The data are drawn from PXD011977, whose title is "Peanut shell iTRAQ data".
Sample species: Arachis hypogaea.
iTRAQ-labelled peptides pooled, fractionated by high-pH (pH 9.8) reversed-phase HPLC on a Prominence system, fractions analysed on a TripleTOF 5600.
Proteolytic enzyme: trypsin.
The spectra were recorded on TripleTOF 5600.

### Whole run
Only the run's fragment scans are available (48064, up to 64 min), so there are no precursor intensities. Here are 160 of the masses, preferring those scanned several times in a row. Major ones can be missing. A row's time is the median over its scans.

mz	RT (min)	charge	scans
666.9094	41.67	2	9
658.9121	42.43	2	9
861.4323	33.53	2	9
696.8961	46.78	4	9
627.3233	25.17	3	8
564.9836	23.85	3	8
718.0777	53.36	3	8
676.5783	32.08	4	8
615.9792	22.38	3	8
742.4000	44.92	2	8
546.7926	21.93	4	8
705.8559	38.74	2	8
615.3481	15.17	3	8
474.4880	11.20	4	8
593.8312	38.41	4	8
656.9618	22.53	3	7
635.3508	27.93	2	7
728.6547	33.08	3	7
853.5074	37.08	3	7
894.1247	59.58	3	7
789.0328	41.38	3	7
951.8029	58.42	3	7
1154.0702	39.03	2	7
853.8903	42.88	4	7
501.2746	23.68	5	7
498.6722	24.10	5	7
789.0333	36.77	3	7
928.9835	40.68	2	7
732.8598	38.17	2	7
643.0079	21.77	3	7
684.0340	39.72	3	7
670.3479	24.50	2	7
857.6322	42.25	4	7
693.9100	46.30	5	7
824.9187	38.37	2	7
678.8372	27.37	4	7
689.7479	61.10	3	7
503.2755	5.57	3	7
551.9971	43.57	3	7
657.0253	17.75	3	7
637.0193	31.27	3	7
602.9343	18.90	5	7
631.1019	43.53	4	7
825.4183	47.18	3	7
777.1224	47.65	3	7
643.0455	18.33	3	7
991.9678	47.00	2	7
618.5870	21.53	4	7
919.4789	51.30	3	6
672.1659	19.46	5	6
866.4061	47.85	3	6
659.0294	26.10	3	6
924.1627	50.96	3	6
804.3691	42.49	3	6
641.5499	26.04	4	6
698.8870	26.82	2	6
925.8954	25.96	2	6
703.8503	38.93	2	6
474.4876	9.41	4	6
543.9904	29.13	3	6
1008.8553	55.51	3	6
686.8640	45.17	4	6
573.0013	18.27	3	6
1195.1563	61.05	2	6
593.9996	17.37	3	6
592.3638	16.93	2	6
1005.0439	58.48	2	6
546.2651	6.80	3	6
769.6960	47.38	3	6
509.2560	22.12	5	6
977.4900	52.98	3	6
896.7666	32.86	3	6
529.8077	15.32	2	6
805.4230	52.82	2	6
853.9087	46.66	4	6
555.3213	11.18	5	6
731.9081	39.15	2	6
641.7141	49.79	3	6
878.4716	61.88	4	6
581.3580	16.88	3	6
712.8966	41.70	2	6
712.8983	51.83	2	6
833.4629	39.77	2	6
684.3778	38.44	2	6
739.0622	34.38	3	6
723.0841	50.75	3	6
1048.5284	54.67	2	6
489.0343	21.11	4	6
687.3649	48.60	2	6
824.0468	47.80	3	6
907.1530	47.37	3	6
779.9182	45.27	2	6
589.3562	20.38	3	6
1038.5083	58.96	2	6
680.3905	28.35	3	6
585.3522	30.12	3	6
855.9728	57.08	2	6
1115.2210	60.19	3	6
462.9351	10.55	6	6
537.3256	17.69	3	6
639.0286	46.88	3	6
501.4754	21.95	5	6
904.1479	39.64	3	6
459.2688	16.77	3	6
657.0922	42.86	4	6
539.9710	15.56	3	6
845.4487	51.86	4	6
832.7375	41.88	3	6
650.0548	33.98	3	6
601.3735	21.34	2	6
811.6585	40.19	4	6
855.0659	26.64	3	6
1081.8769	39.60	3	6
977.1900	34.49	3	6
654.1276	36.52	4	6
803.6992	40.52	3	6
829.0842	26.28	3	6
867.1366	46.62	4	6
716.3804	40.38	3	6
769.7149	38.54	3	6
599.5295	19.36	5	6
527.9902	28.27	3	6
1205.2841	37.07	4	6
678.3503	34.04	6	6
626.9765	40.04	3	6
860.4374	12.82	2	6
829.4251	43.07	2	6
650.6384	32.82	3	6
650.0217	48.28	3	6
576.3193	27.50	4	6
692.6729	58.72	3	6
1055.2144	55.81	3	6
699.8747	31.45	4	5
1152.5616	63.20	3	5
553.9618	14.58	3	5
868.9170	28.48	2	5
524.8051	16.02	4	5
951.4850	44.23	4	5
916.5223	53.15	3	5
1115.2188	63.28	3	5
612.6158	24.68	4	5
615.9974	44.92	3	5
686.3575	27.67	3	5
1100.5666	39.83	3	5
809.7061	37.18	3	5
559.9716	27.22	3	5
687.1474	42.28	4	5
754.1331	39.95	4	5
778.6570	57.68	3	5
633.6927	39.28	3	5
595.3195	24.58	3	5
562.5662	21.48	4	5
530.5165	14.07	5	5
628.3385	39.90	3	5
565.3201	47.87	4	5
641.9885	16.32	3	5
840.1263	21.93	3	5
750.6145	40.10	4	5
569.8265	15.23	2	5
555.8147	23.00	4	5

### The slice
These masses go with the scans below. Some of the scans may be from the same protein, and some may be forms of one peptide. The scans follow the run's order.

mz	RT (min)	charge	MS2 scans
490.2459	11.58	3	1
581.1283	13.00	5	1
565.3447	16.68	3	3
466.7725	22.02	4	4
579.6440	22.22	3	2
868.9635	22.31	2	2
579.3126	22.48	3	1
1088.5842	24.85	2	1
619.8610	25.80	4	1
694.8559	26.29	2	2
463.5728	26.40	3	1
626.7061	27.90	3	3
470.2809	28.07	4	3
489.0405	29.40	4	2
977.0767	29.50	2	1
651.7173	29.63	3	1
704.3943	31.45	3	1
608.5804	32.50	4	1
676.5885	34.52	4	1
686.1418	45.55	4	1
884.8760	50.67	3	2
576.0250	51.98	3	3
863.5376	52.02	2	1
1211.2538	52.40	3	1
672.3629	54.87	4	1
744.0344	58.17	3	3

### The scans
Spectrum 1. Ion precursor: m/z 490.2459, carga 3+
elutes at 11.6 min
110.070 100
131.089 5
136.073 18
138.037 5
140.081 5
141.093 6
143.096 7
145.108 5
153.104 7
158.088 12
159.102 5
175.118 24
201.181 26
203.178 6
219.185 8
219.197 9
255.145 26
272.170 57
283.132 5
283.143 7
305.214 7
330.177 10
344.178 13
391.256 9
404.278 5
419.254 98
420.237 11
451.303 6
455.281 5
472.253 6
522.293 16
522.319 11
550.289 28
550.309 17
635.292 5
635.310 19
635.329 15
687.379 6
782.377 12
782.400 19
Explained peaks:
imm H 110.070
b1 419.254
y2 272.170
b2 550.289
y2-17 255.145
y1 175.118
y5 635.310
imm Y 136.073
a2 522.293
b3^2+ 344.178
y6 782.377
y1-17 158.088
a1 391.256
y4 472.253
Best hit: [iTRAQ8plex]-NMHFYAEPR (high, 99%)

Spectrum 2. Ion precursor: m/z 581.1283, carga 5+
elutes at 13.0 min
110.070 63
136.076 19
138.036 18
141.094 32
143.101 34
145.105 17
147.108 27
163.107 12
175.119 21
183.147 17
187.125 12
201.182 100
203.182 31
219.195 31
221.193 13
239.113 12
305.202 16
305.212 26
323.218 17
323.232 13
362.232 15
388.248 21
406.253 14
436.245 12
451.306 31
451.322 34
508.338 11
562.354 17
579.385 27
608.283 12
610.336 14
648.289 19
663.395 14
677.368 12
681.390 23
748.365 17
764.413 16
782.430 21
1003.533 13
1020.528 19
Explained peaks:
imm H 110.070
y1 451.322
y2 579.385
intact tag 305.212
b4 681.390
b5 782.430
b7 1020.528
y2-17 562.354
b5-18 764.413
b1 406.253
TK[iTRAQ8plex]E internal 663.395
Best hit: [iTRAQ8plex]-TFGATHTINSTK[iTRAQ8plex]EDPIQK[iTRAQ8plex] picked at isotope +1 (medium, 65%); alternatively [iTRAQ8plex]-TFGATHTIN[Deamidated]STK[iTRAQ8plex]EDPIQK[iTRAQ8plex] (very low, 15%)

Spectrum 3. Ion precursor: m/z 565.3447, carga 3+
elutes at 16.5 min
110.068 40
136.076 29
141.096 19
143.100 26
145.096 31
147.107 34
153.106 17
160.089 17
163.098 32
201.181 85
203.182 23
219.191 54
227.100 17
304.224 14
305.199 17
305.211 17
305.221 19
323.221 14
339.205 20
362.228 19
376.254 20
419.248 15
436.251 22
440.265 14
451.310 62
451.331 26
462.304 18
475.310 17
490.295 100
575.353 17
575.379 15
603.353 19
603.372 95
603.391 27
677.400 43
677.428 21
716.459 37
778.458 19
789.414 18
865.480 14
Explained peaks:
b2 490.295
b3 603.372
y1 451.310
y3 677.400
b4 716.459
y3^2+ 339.205
y4 778.458
b1 362.228
a3 575.379
y5 865.480
Best hit: [iTRAQ8plex]-GQIIISTPEK[iTRAQ8plex] (high, 99%)

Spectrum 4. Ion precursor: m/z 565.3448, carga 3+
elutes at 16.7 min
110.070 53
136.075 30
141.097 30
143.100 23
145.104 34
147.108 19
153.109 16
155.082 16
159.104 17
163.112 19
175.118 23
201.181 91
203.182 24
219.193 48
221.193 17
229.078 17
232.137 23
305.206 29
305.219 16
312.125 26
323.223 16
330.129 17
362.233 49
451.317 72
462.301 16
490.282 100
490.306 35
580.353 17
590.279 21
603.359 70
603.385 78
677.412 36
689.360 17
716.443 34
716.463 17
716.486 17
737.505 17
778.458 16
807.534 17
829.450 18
Same precursor as scan 3 and at about the same time. Recurring here: that scan's b1, b3, b4, y1, y3 and y4.
Explained peaks:
b3 603.385
y1 451.317
b1 362.233
y3 677.412
b4 716.463
y2 580.353
a2 462.301
y4 778.458
Best hit: [iTRAQ8plex]-GQIIISTPEK[iTRAQ8plex] (high, 99%)

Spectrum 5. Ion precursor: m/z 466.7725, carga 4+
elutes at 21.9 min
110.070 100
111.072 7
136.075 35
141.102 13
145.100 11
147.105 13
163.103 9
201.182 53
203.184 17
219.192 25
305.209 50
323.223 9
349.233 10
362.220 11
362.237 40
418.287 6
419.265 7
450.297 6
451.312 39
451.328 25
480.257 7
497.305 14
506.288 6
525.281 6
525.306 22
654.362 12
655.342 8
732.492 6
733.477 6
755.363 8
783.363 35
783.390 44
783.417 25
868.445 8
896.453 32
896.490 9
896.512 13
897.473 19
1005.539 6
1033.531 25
Explained peaks:
imm H 110.070
b4 783.390
b1 362.237
y1 451.312
imm Y 136.075
b5 896.453
b6 1033.531
b2 525.306
a2 497.305
a6 1005.539
y4 732.492
Best hit: [iTRAQ8plex]-GYEEIHVPALK[iTRAQ8plex] (high, 99%)

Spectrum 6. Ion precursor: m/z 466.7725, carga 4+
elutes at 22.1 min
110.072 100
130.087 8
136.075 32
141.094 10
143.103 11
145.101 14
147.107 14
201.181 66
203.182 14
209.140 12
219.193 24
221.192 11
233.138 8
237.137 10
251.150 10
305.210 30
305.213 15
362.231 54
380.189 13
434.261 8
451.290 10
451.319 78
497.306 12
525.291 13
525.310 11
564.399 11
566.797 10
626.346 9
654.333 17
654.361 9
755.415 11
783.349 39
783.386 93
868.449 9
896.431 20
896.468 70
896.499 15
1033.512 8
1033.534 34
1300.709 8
Same precursor as scan 5 and at about the same time. The peaks in common include scan 5's b1, b4, b5, b6 and y1.
Explained peaks:
imm H 110.072
b4 783.386
y1 451.319
b5 896.468
b1 362.231
b6 1033.534
imm Y 136.075
b3 654.333
intact tag 305.213
EIH internal 380.189
b2 525.291
a2 497.306
y2 564.399
b7^2+ 566.797
IH internal 251.150
a3 626.346
b9 1300.709
Best hit: [iTRAQ8plex]-GYEEIHVPALK[iTRAQ8plex] (high, 99%)

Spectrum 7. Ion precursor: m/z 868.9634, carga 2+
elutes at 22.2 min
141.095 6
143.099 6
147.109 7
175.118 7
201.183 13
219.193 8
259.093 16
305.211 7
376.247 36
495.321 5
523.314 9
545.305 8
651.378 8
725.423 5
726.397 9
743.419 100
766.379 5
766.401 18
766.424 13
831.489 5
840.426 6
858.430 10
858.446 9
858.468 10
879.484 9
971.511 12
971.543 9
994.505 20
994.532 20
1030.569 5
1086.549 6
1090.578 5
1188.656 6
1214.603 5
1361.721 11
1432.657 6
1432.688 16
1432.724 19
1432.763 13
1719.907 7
Explained peaks:
y7 743.419
b1 376.247
b6 994.505
b4 766.401
y9 971.511
b5 879.484
y8 858.446
y7-17 726.397
b2 523.314
b3 651.378
y1 175.118
intact tag 305.211
y10 1086.549
a2 495.321
y11 1214.603
Best hit: [iTRAQ8plex]-AFQDLN[Deamidated]QGNIVGR (high, 99%)

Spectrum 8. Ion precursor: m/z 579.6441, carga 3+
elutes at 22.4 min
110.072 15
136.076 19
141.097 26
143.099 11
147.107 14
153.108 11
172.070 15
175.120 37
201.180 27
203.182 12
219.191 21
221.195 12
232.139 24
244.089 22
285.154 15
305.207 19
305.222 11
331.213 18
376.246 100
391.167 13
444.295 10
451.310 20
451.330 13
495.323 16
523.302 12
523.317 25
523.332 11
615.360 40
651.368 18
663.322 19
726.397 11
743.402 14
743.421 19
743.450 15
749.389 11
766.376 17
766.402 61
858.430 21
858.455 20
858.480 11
The same neutral mass as scan 7, at another charge and at about the same time. The peaks in common include that scan's b1, b2, b3, b4, y1, y7 and y8.
Explained peaks:
b1 376.246
b4 766.402
y6 615.360
y1 175.120
b2 523.317
y2 232.139
y8 858.455
y7 743.421
y3 331.213
b3 651.368
a2 495.323
y7-17 726.397
b4-17 749.389
y4 444.295
Best hit: [iTRAQ8plex]-AFQDLN[Deamidated]QGNIVGR (fairly high, 95%)

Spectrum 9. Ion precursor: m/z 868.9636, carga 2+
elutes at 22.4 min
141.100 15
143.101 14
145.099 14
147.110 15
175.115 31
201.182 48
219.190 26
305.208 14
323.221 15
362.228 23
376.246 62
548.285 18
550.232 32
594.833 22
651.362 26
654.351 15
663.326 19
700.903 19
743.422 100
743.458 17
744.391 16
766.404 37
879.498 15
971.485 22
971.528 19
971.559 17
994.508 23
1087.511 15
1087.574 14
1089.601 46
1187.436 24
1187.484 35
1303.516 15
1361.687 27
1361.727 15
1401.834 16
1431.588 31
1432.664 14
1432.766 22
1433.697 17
The same precursor as scan 7 and at about the same time. Recurring here: scan 7's b1, b4, b5, b6, y7 and y9.
Explained peaks:
y7 743.422
b1 376.246
b4 766.404
y12 1361.687
b6 994.508
y9 971.528
b5 879.498
Best hit: [iTRAQ8plex]-AFQDLN[Deamidated]QGNIVGR (low, 50%)

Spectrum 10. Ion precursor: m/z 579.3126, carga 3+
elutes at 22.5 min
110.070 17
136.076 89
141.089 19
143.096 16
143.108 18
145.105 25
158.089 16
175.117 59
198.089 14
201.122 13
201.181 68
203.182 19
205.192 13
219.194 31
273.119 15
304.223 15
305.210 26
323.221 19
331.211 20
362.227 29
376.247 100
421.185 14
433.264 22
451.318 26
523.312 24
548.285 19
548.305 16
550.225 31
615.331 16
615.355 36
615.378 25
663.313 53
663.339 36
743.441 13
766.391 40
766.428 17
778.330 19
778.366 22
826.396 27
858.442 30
Against scan 8, the neutral mass is about 0.99 Da lighter. Shared peaks include that scan's b1, b2, b4, y1, y3 and y6.
Explained peaks:
b1 376.247
y1 175.117
b4 766.391
y6 615.355
intact tag 305.210
b2 523.312
y3 331.211
y1-17 158.089
Best hit: [iTRAQ8plex]-AFQDLNQGNIVGR (high, 99%)

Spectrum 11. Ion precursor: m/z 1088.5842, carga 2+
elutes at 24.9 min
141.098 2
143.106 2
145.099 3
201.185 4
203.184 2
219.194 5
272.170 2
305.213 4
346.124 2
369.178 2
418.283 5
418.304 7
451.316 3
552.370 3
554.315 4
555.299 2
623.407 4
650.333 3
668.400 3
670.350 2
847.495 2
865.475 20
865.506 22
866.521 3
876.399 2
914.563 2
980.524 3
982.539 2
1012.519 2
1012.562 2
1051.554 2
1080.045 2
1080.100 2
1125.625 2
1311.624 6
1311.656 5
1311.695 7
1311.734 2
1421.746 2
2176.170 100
Explained peaks:
prec 2176.170
y8 865.475
b1 418.304
b9 1311.656
intact tag 305.213
y5 554.315
b3 668.400
y9 980.524
y10 1051.554
b6 1012.519
y13 1421.746
y2 272.170
b7 1125.625
y8-18 847.495
Best hit: [iTRAQ8plex]-ISYSQEIADPTLPANPR (high, 99%)

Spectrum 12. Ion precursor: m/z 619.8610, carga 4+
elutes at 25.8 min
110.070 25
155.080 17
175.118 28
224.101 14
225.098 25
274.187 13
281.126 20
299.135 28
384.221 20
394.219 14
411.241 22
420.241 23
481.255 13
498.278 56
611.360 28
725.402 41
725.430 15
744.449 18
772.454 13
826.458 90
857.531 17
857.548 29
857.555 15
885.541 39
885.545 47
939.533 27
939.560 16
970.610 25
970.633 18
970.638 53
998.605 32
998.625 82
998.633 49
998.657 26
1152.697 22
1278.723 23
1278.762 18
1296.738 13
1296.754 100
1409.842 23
Explained peaks:
b10 1296.754
y7 826.458
y4 498.278
b6 998.633
b5 885.545
y6 725.402
a5 857.548
y1 175.118
y5 611.360
PGSG internal 299.135
y8 939.533
SH internal 225.098
imm H 110.070
b11 1409.842
b1 420.241
b8 1152.697
y3 411.241
a6 970.633
b10-18 1278.762
PG internal 155.080
y3-17 394.219
y2 274.187
b4 772.454
y4-17 481.255
Best hit: [iTRAQ8plex]-DRPVLIPGSGLQLTNISHVR (high, 99%)

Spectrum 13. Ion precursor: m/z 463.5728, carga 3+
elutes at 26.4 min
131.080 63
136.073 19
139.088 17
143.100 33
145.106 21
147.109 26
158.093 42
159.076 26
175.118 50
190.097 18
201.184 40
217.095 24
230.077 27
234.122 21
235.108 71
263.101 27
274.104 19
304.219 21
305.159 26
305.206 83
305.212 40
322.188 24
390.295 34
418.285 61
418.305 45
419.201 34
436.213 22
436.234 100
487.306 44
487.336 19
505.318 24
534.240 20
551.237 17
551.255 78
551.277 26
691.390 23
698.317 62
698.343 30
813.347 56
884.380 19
Explained peaks:
y3 436.234
y4 551.255
DF-28 internal 235.108
SA-28 internal 131.080
y5 698.317
y6 813.347
y1 175.118
b1 418.305
y1-17 158.093
intact tag 305.212
y3-17 419.201
a1 390.295
DN internal 230.077
DF internal 263.101
y2-17 305.159
SA internal 159.076
y2 322.188
b4 691.390
y4-17 534.240
SAD internal 274.104
y7 884.380
Best hit: [iTRAQ8plex]-ISADFDNFR (high, 99%)

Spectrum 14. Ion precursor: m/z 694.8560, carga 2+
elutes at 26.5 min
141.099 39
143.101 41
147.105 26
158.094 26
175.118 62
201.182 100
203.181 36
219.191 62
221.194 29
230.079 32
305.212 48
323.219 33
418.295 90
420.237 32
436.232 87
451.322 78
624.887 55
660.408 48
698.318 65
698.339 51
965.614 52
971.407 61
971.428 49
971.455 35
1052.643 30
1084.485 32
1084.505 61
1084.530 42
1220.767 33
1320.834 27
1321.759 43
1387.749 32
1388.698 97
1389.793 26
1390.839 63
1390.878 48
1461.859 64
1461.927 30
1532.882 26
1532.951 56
The same neutral mass as scan 13, at another charge and at about the same time. Recurring here: that scan's b1, y1, y3 and y5.
Explained peaks:
b1 418.295
y3 436.232
y5 698.318
y1 175.118
y8 971.428
intact tag 305.212
y1-17 158.094
Best hit: [iTRAQ8plex]-ISADFDNFR (high, 99%)

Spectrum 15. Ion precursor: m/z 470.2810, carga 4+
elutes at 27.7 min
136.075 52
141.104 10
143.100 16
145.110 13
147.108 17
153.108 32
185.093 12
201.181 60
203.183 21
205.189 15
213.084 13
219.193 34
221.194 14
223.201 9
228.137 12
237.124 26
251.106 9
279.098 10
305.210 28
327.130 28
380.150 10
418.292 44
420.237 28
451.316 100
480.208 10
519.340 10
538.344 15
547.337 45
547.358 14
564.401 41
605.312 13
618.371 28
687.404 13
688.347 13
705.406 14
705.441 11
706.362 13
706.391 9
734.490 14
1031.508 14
Explained peaks:
y1 451.316
b2 547.337
b1 418.292
y2 564.401
PDN internal 327.130
intact tag 305.210
b3 618.371
b4 705.406
b4-18 687.404
a2 519.340
Best hit: [iTRAQ8plex]-LEASPDNIGILK[iTRAQ8plex] (high, 99%)

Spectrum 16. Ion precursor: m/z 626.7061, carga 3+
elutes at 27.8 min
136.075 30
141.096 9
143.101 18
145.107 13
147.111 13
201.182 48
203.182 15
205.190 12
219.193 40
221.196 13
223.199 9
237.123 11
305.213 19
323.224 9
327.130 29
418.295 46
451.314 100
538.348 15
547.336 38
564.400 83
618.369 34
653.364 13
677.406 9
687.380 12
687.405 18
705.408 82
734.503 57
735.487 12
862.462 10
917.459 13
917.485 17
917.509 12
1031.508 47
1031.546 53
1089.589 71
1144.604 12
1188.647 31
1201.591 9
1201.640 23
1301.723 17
Same neutral mass as scan 15, in a different charge state and at about the same time. Shared peaks include scan 15's b1, b2, b3, b4, y1 and y2.
Explained peaks:
y1 451.314
y2 564.400
b4 705.408
y4 734.503
b7 1031.546
b1 418.295
b2 547.336
b3 618.369
PDN internal 327.130
b9 1201.640
intact tag 305.213
b4-18 687.405
b6 917.485
b8 1144.604
a4 677.406
Best hit: [iTRAQ8plex]-LEASPDNIGILK[iTRAQ8plex] (high, 99%)

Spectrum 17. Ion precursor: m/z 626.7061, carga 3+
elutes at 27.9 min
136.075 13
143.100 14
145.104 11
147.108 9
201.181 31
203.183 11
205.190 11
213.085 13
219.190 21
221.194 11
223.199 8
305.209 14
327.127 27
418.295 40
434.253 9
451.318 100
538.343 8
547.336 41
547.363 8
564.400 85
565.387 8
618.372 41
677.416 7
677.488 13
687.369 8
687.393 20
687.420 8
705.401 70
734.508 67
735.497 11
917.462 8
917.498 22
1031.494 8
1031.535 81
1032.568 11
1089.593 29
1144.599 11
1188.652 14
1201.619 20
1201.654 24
The same precursor as scan 16 and at about the same time. Shared peaks include scan 16's b4, b6, b7, b8, b9, y1, y2 and y4.
Explained peaks:
y1 451.318
y2 564.400
b7 1031.535
b4 705.401
y4 734.508
b2 547.336
b3 618.372
b1 418.295
PDN internal 327.127
b9 1201.654
b6 917.498
b4-18 687.393
PD internal 213.085
y3 677.488
b8 1144.599
a4 677.416
Best hit: [iTRAQ8plex]-LEASPDNIGILK[iTRAQ8plex] (high, 99%)

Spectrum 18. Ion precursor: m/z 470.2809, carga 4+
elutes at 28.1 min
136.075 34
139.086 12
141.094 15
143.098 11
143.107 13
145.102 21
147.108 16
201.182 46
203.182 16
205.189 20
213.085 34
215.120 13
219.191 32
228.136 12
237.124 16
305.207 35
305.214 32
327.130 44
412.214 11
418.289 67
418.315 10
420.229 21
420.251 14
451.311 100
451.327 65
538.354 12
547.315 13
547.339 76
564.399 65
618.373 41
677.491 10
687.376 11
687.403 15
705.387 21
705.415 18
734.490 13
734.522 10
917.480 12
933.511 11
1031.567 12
Same precursor as scan 15 and at about the same time. The peaks in common include that scan's b1, b2, b3, b4, y1 and y2.
Explained peaks:
y1 451.311
b2 547.339
b1 418.289
y2 564.399
PDN internal 327.130
b3 618.373
intact tag 305.214
b4 705.415
b4-18 687.403
b6 917.480
y4 734.522
y3 677.491
Best hit: [iTRAQ8plex]-LEASPDNIGILK[iTRAQ8plex] (high, 99%)

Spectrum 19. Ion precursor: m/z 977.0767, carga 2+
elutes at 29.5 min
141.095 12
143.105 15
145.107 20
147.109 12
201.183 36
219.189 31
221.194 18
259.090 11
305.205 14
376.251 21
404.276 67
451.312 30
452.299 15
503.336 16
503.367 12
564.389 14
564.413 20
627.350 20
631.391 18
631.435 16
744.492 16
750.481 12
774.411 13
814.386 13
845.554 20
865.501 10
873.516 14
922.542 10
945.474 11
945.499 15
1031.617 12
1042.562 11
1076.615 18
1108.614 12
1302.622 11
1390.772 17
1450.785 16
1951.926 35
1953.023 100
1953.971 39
Explained peaks:
b1 404.276
y1 451.312
y2 564.413
b5 845.554
y11 1450.785
b4 744.492
b7 1031.617
y4 750.481
y8 1108.614
y6 922.542
Best hit: [iTRAQ8plex]-VVQLTGETAADLK[iTRAQ8plex] (high, 99%)

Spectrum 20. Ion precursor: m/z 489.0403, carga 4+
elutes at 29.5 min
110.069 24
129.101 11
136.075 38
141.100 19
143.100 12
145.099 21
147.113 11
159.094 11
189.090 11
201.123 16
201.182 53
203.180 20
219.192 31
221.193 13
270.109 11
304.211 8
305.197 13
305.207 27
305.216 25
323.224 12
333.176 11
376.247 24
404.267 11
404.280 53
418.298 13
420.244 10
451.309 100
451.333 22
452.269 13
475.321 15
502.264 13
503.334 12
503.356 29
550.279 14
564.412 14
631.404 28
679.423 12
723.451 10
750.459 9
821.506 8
Same neutral mass as scan 19, at another charge and at about the same time. Recurring here: scan 19's b1, y1 and y2.
Explained peaks:
y1 451.309
b1 404.280
b2 503.356
b3 631.404
y2 564.412
y3 679.423
y4 750.459
y5 821.506
Best hit: [iTRAQ8plex]-VVQLTGETAADLK[iTRAQ8plex] (high, 99%)

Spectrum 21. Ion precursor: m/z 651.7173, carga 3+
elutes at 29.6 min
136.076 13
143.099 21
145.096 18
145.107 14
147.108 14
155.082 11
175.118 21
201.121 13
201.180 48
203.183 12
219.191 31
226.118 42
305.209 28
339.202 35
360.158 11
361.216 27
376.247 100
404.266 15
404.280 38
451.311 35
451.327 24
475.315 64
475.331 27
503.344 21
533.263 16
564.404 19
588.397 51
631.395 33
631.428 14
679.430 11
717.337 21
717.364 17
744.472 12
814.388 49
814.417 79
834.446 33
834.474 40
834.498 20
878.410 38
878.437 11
Same neutral mass as scan 20, at another charge and at about the same time. Recurring here: scan 20's b1, b2, y1, y2 and y3.
Explained peaks:
b1 404.280
y1 451.311
intact tag 305.209
b2 503.344
y2 564.404
y3 679.430
Best hit: [iTRAQ8plex]-VVQLTGETAADLK[iTRAQ8plex] (fairly high, 90%)

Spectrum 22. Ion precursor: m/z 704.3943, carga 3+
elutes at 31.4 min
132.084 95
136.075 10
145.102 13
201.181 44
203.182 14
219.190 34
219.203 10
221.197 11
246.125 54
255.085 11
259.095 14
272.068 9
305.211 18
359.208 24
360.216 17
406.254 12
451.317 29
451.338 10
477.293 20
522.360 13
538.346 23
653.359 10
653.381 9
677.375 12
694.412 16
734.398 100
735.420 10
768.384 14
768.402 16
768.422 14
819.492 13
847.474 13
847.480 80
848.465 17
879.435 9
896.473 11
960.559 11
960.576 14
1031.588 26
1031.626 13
Explained peaks:
b5 734.398
b6 847.480
y1 451.317
b8 1031.588
y2 538.346
b2 477.293
intact tag 305.211
y4 768.402
b4 677.375
b1 406.254
y5 896.473
b7 960.559
y3 653.381
y5-17 879.435
Best hit: [iTRAQ8plex]-TAAEGLLALAQN[Deamidated]DSK[iTRAQ8plex] (high, 99%)

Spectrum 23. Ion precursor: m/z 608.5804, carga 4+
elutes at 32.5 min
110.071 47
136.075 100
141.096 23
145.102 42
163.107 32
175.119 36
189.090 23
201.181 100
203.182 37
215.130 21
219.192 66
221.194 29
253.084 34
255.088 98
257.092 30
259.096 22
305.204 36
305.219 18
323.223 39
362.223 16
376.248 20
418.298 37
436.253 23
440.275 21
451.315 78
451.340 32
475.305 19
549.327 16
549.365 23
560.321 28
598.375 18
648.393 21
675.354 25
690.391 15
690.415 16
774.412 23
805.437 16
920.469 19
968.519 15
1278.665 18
Explained peaks: no ion series assigned
Best hit: not identified

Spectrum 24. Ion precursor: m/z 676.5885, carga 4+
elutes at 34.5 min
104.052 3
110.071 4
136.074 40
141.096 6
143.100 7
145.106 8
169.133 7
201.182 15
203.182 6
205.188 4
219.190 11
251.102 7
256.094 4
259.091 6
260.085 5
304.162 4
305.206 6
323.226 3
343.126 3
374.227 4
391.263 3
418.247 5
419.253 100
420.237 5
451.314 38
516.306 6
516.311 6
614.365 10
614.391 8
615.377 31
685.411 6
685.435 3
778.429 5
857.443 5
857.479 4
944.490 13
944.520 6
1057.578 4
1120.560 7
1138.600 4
Explained peaks:
b1 419.253
imm Y 136.074
y1 451.314
b3 615.377
y6 944.490
y2 614.391
b8-18 1120.560
YS internal 251.102
b2 516.306
y3 685.411
SGD internal 260.085
b4 778.429
y5-18^2+ 420.237
y5 857.479
y7 1057.578
a1 391.263
imm M 104.052
Best hit: [iTRAQ8plex]-NPVYSDTGMVDYLSGDAYK[iTRAQ8plex] (high, 99%)

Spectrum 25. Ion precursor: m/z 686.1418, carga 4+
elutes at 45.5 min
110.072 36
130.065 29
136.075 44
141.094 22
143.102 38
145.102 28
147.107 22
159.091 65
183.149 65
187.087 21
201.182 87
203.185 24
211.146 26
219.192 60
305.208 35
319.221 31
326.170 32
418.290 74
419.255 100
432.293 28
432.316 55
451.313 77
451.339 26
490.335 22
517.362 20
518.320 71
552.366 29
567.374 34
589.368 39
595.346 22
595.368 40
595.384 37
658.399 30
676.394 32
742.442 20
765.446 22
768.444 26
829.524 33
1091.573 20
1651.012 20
Explained peaks:
b1 419.255
y1 451.313
b2 518.320
imm W 159.091
b3 589.368
imm H 110.072
y4 829.524
DPL internal 326.170
b4 676.394
a2 490.335
y13 1651.012
Best hit: [iTRAQ8plex]-NVASWNDPLGALTIGVHQLK[iTRAQ8plex] (fairly high, 90%)

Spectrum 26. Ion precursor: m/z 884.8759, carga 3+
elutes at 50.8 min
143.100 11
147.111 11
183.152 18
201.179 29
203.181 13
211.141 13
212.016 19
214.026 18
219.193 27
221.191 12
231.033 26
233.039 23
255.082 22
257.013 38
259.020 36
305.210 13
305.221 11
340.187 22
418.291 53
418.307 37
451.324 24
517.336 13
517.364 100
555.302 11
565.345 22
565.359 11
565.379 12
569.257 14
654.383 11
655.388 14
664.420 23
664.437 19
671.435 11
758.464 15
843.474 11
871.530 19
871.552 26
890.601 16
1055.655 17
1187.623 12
Explained peaks:
b2 517.364
b1 418.291
b6 871.552
y1 451.324
y3 664.437
b8 1055.655
y5 890.601
b5 758.464
PSPTEG internal 569.257
intact tag 305.210
b4 671.435
y2 565.359
Best hit: [iTRAQ8plex]-IVPGSLPSPTEGPIILLVNK[iTRAQ8plex] (high, 99%)

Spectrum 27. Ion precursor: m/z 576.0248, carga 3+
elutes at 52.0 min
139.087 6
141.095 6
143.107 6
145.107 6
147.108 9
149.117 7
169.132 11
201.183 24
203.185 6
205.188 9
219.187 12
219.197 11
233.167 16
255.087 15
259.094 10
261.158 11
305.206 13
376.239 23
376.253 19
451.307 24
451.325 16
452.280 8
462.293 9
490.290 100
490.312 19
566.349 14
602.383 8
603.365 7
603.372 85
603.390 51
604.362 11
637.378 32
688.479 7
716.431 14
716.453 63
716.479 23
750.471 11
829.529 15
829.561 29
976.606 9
Explained peaks:
b2 490.290
b3 603.372
b4 716.453
y3 637.378
b1 376.253
y1 451.325
b5 829.529
y2 566.349
LF internal 261.158
y4 750.471
a2 462.293
b6 976.606
Best hit: [iTRAQ8plex]-ANLILFLADK[iTRAQ8plex] (high, 99%)

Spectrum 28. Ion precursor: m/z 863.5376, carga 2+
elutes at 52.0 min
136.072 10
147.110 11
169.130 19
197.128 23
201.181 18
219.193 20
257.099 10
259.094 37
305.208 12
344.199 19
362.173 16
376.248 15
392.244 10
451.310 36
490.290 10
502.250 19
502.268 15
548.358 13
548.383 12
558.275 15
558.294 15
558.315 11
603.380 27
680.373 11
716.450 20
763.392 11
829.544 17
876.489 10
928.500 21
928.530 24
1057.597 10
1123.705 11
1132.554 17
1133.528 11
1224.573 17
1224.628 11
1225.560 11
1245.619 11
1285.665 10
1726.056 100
Same neutral mass as scan 27, at another charge and at about the same time. Recurring here: that scan's b1, b2, b3, b4 and b5.
Explained peaks:
prec 1726.056
y1 451.310
b3 603.380
b4 716.450
b5 829.544
b1 376.248
y7 1123.705
b2 490.290
Best hit: [iTRAQ8plex]-ANLILFLADK[iTRAQ8plex] (high, 99%)

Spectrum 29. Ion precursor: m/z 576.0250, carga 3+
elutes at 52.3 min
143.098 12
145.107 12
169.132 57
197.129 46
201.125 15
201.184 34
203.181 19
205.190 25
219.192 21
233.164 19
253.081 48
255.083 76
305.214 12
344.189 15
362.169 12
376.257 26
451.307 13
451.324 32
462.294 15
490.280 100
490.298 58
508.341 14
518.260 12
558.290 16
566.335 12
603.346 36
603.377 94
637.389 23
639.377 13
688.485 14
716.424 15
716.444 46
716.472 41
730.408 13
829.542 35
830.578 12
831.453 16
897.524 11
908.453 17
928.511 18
The same precursor as scan 27 and at about the same time. Recurring here: scan 27's b1, b2, b3, b5, y1, y2 and y3.
Explained peaks:
b3 603.377
b2 490.298
b4 716.472
b5 829.542
y1 451.324
b1 376.257
y3 637.389
a2 462.294
intact tag 305.214
y2 566.335
y5 897.524
Best hit: [iTRAQ8plex]-ANLILFLADK[iTRAQ8plex] (high, 99%)

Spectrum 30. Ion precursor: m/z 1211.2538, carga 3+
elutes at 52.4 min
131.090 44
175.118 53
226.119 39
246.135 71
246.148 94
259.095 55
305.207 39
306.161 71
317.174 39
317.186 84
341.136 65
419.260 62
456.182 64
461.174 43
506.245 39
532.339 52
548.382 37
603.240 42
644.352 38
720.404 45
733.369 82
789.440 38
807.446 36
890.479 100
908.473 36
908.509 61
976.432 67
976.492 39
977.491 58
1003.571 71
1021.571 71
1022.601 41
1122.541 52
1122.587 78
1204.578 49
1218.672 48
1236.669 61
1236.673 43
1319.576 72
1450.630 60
Explained peaks:
b6-18 890.479
y6 733.369
y11 1319.576
b7 1021.571
y2 306.161
b7-18 1003.571
b1 419.260
b6 908.509
y12 1450.630
y1 175.118
b2 532.339
y10 1204.578
b9-18 1218.672
b9 1236.673
PQDDF internal 603.240
PQ internal 226.119
y4 506.245
b5-18 789.440
b5 807.446
Best hit: [iTRAQ8plex]-NLSTSTLNTSAALPQDDFMDIDNELNAEMR picked at isotope +1 (fairly high, 85%)

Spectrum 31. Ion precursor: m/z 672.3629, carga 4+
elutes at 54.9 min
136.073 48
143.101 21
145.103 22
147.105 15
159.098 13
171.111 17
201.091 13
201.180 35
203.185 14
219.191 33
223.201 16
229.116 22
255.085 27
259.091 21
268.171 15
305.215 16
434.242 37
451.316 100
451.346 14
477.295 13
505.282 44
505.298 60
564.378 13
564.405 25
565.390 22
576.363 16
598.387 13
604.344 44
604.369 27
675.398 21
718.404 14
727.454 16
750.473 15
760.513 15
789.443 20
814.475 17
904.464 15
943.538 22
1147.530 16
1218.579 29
Explained peaks:
y1 451.316
b2 505.298
imm Y 136.073
b9 1218.579
b3 604.369
y2 564.405
y5 943.538
b4 675.398
b5 789.443
AV internal 171.111
intact tag 305.215
a3 576.363
y3 727.454
b6 904.464
a2 477.295
Best hit: [iTRAQ8plex]-EAVANN[Deamidated]NEAIVAELESYLK[iTRAQ8plex] (fairly high, 85%); alternatively [iTRAQ8plex]-EAVANNN[Deamidated]EAIVAELESYLK[iTRAQ8plex] (very low, 10%)

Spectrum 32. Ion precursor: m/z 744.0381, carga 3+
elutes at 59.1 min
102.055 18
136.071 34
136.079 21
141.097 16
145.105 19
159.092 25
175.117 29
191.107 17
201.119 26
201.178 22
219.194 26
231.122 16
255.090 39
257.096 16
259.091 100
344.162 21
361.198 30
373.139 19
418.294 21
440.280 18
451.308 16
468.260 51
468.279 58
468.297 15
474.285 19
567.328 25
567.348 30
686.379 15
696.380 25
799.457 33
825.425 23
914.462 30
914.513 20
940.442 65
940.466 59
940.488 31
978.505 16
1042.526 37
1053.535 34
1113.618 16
Explained peaks:
b5 940.466
b1 468.279
y8-64 1042.526
b6 1053.535
b2 567.348
y2 361.198
y1 175.117
imm W 159.092
b3 696.380
b4 825.425
y3 474.285
a1 440.280
imm E 102.055
Best hit: [iTRAQ8plex]-YVEEDIAQDLM[Oxidation]ELWR (high, 99%)

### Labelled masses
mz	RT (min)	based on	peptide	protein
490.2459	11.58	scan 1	[iTRAQ8plex]-NMHFYAEPR	NAD-dependent epimerase/dehydratase domain-containing protein (A0A445AE11)
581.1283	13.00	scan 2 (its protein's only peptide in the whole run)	[iTRAQ8plex]-TFGATHTINSTK[iTRAQ8plex]EDPIQK[iTRAQ8plex] picked at isotope +1 (uncertain)	Enoyl reductase (ER) domain-containing protein (A0A445DSZ0), if the peptide is right (rests on one peptide)
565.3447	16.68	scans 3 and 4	[iTRAQ8plex]-GQIIISTPEK[iTRAQ8plex]	RNA helicase (A0A445E8L3)
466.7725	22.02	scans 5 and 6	[iTRAQ8plex]-GYEEIHVPALK[iTRAQ8plex]	RNA helicase (A0A445E8L3)
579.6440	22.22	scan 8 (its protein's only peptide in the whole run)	[iTRAQ8plex]-AFQDLN[Deamidated]QGNIVGR	Enoyl reductase (ER) domain-containing protein (A0A445DSZ0) (rests on one peptide)
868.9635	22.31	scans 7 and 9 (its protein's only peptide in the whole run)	[iTRAQ8plex]-AFQDLN[Deamidated]QGNIVGR	Enoyl reductase (ER) domain-containing protein (A0A445DSZ0) (rests on one peptide)
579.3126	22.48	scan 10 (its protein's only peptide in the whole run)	[iTRAQ8plex]-AFQDLNQGNIVGR	Enoyl reductase (ER) domain-containing protein (A0A445DSZ0) (rests on one peptide)
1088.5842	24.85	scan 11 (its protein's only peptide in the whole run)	[iTRAQ8plex]-ISYSQEIADPTLPANPR	Protein SCAI (A0A444XEL2) (rests on one peptide)
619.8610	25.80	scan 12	[iTRAQ8plex]-DRPVLIPGSGLQLTNISHVR	NAD-dependent epimerase/dehydratase domain-containing protein (A0A445AE11)
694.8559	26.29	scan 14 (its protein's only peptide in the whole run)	[iTRAQ8plex]-ISADFDNFR	GrpE protein homolog (A0A444YQR0) (rests on one peptide)
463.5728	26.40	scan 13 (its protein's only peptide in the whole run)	[iTRAQ8plex]-ISADFDNFR	GrpE protein homolog (A0A444YQR0) (rests on one peptide)
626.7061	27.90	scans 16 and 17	[iTRAQ8plex]-LEASPDNIGILK[iTRAQ8plex]	Thioredoxin-like protein Clot (A0A444Y1T0)
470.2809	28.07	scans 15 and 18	[iTRAQ8plex]-LEASPDNIGILK[iTRAQ8plex]	Thioredoxin-like protein Clot (A0A444Y1T0)
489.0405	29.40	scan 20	[iTRAQ8plex]-VVQLTGETAADLK[iTRAQ8plex]	RNA helicase (A0A445E8L3)
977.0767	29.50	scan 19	[iTRAQ8plex]-VVQLTGETAADLK[iTRAQ8plex]	RNA helicase (A0A445E8L3)
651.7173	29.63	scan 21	[iTRAQ8plex]-VVQLTGETAADLK[iTRAQ8plex]	RNA helicase (A0A445E8L3)
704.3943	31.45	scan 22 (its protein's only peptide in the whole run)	[iTRAQ8plex]-TAAEGLLALAQN[Deamidated]DSK[iTRAQ8plex]	EFTS (rests on one peptide)
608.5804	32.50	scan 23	unknown	-
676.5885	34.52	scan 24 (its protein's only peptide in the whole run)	[iTRAQ8plex]-NPVYSDTGMVDYLSGDAYK[iTRAQ8plex]	TOM1-like protein (A0A445CAC1) (rests on one peptide)
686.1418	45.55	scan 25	[iTRAQ8plex]-NVASWNDPLGALTIGVHQLK[iTRAQ8plex]	CBM20 domain-containing protein (A0A444XTP1)
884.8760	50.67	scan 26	[iTRAQ8plex]-IVPGSLPSPTEGPIILLVNK[iTRAQ8plex]	CBM20 domain-containing protein (A0A444XTP1)
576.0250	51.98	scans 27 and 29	[iTRAQ8plex]-ANLILFLADK[iTRAQ8plex]	Thioredoxin-like protein Clot (A0A444Y1T0)
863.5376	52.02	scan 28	[iTRAQ8plex]-ANLILFLADK[iTRAQ8plex]	Thioredoxin-like protein Clot (A0A444Y1T0)
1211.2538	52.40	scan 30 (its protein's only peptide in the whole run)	[iTRAQ8plex]-NLSTSTLNTSAALPQDDFMDIDNELNAEMR picked at isotope +1	UBX domain-containing protein (A0A444Z952) (rests on one peptide)
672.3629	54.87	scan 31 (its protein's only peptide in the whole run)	[iTRAQ8plex]-EAVANN[Deamidated]NEAIVAELESYLK[iTRAQ8plex] (site uncertain)	GrpE protein homolog (A0A444YQR0) (rests on one peptide)
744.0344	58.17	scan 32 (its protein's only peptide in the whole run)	[iTRAQ8plex]-YVEEDIAQDLM[Oxidation]ELWR	Nardilysin-like (A0A445EVC8) (rests on one peptide)

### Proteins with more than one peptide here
- Scans 1 and 12: 2 peptides of NAD-dependent epimerase/dehydratase domain-containing protein (Ahy_B02g058171, A0A445AE11). These scans cover residues 261-280 and 348-356 of its 409 residues.
- Scans 3, 4, 5, 6, 19, 20 and 21: 3 peptides of RNA helicase (Ahy_A02g005841, A0A445E8L3). These scans cover residues 474-484, 1513-1525 and 1530-1539 of its 2252 residues.
- Scans 13, 14 and 31: 2 peptides of GrpE protein homolog (Ahy_B06g083845, A0A444YQR0). These scans cover residues 126-144 and 174-182 of its 339 residues.
- Scans 15, 16, 17, 18, 27, 28 and 29: 2 peptides of Thioredoxin-like protein Clot (Ahy_A07g036163, A0A444Y1T0). These scans cover residues 29-38 and 61-72 of its 132 residues.
- Scans 25 and 26: 2 peptides of CBM20 domain-containing protein (Ahy_B09g099418, A0A444XTP1). These scans cover residues 574-593 and 728-747 of its 1222 residues.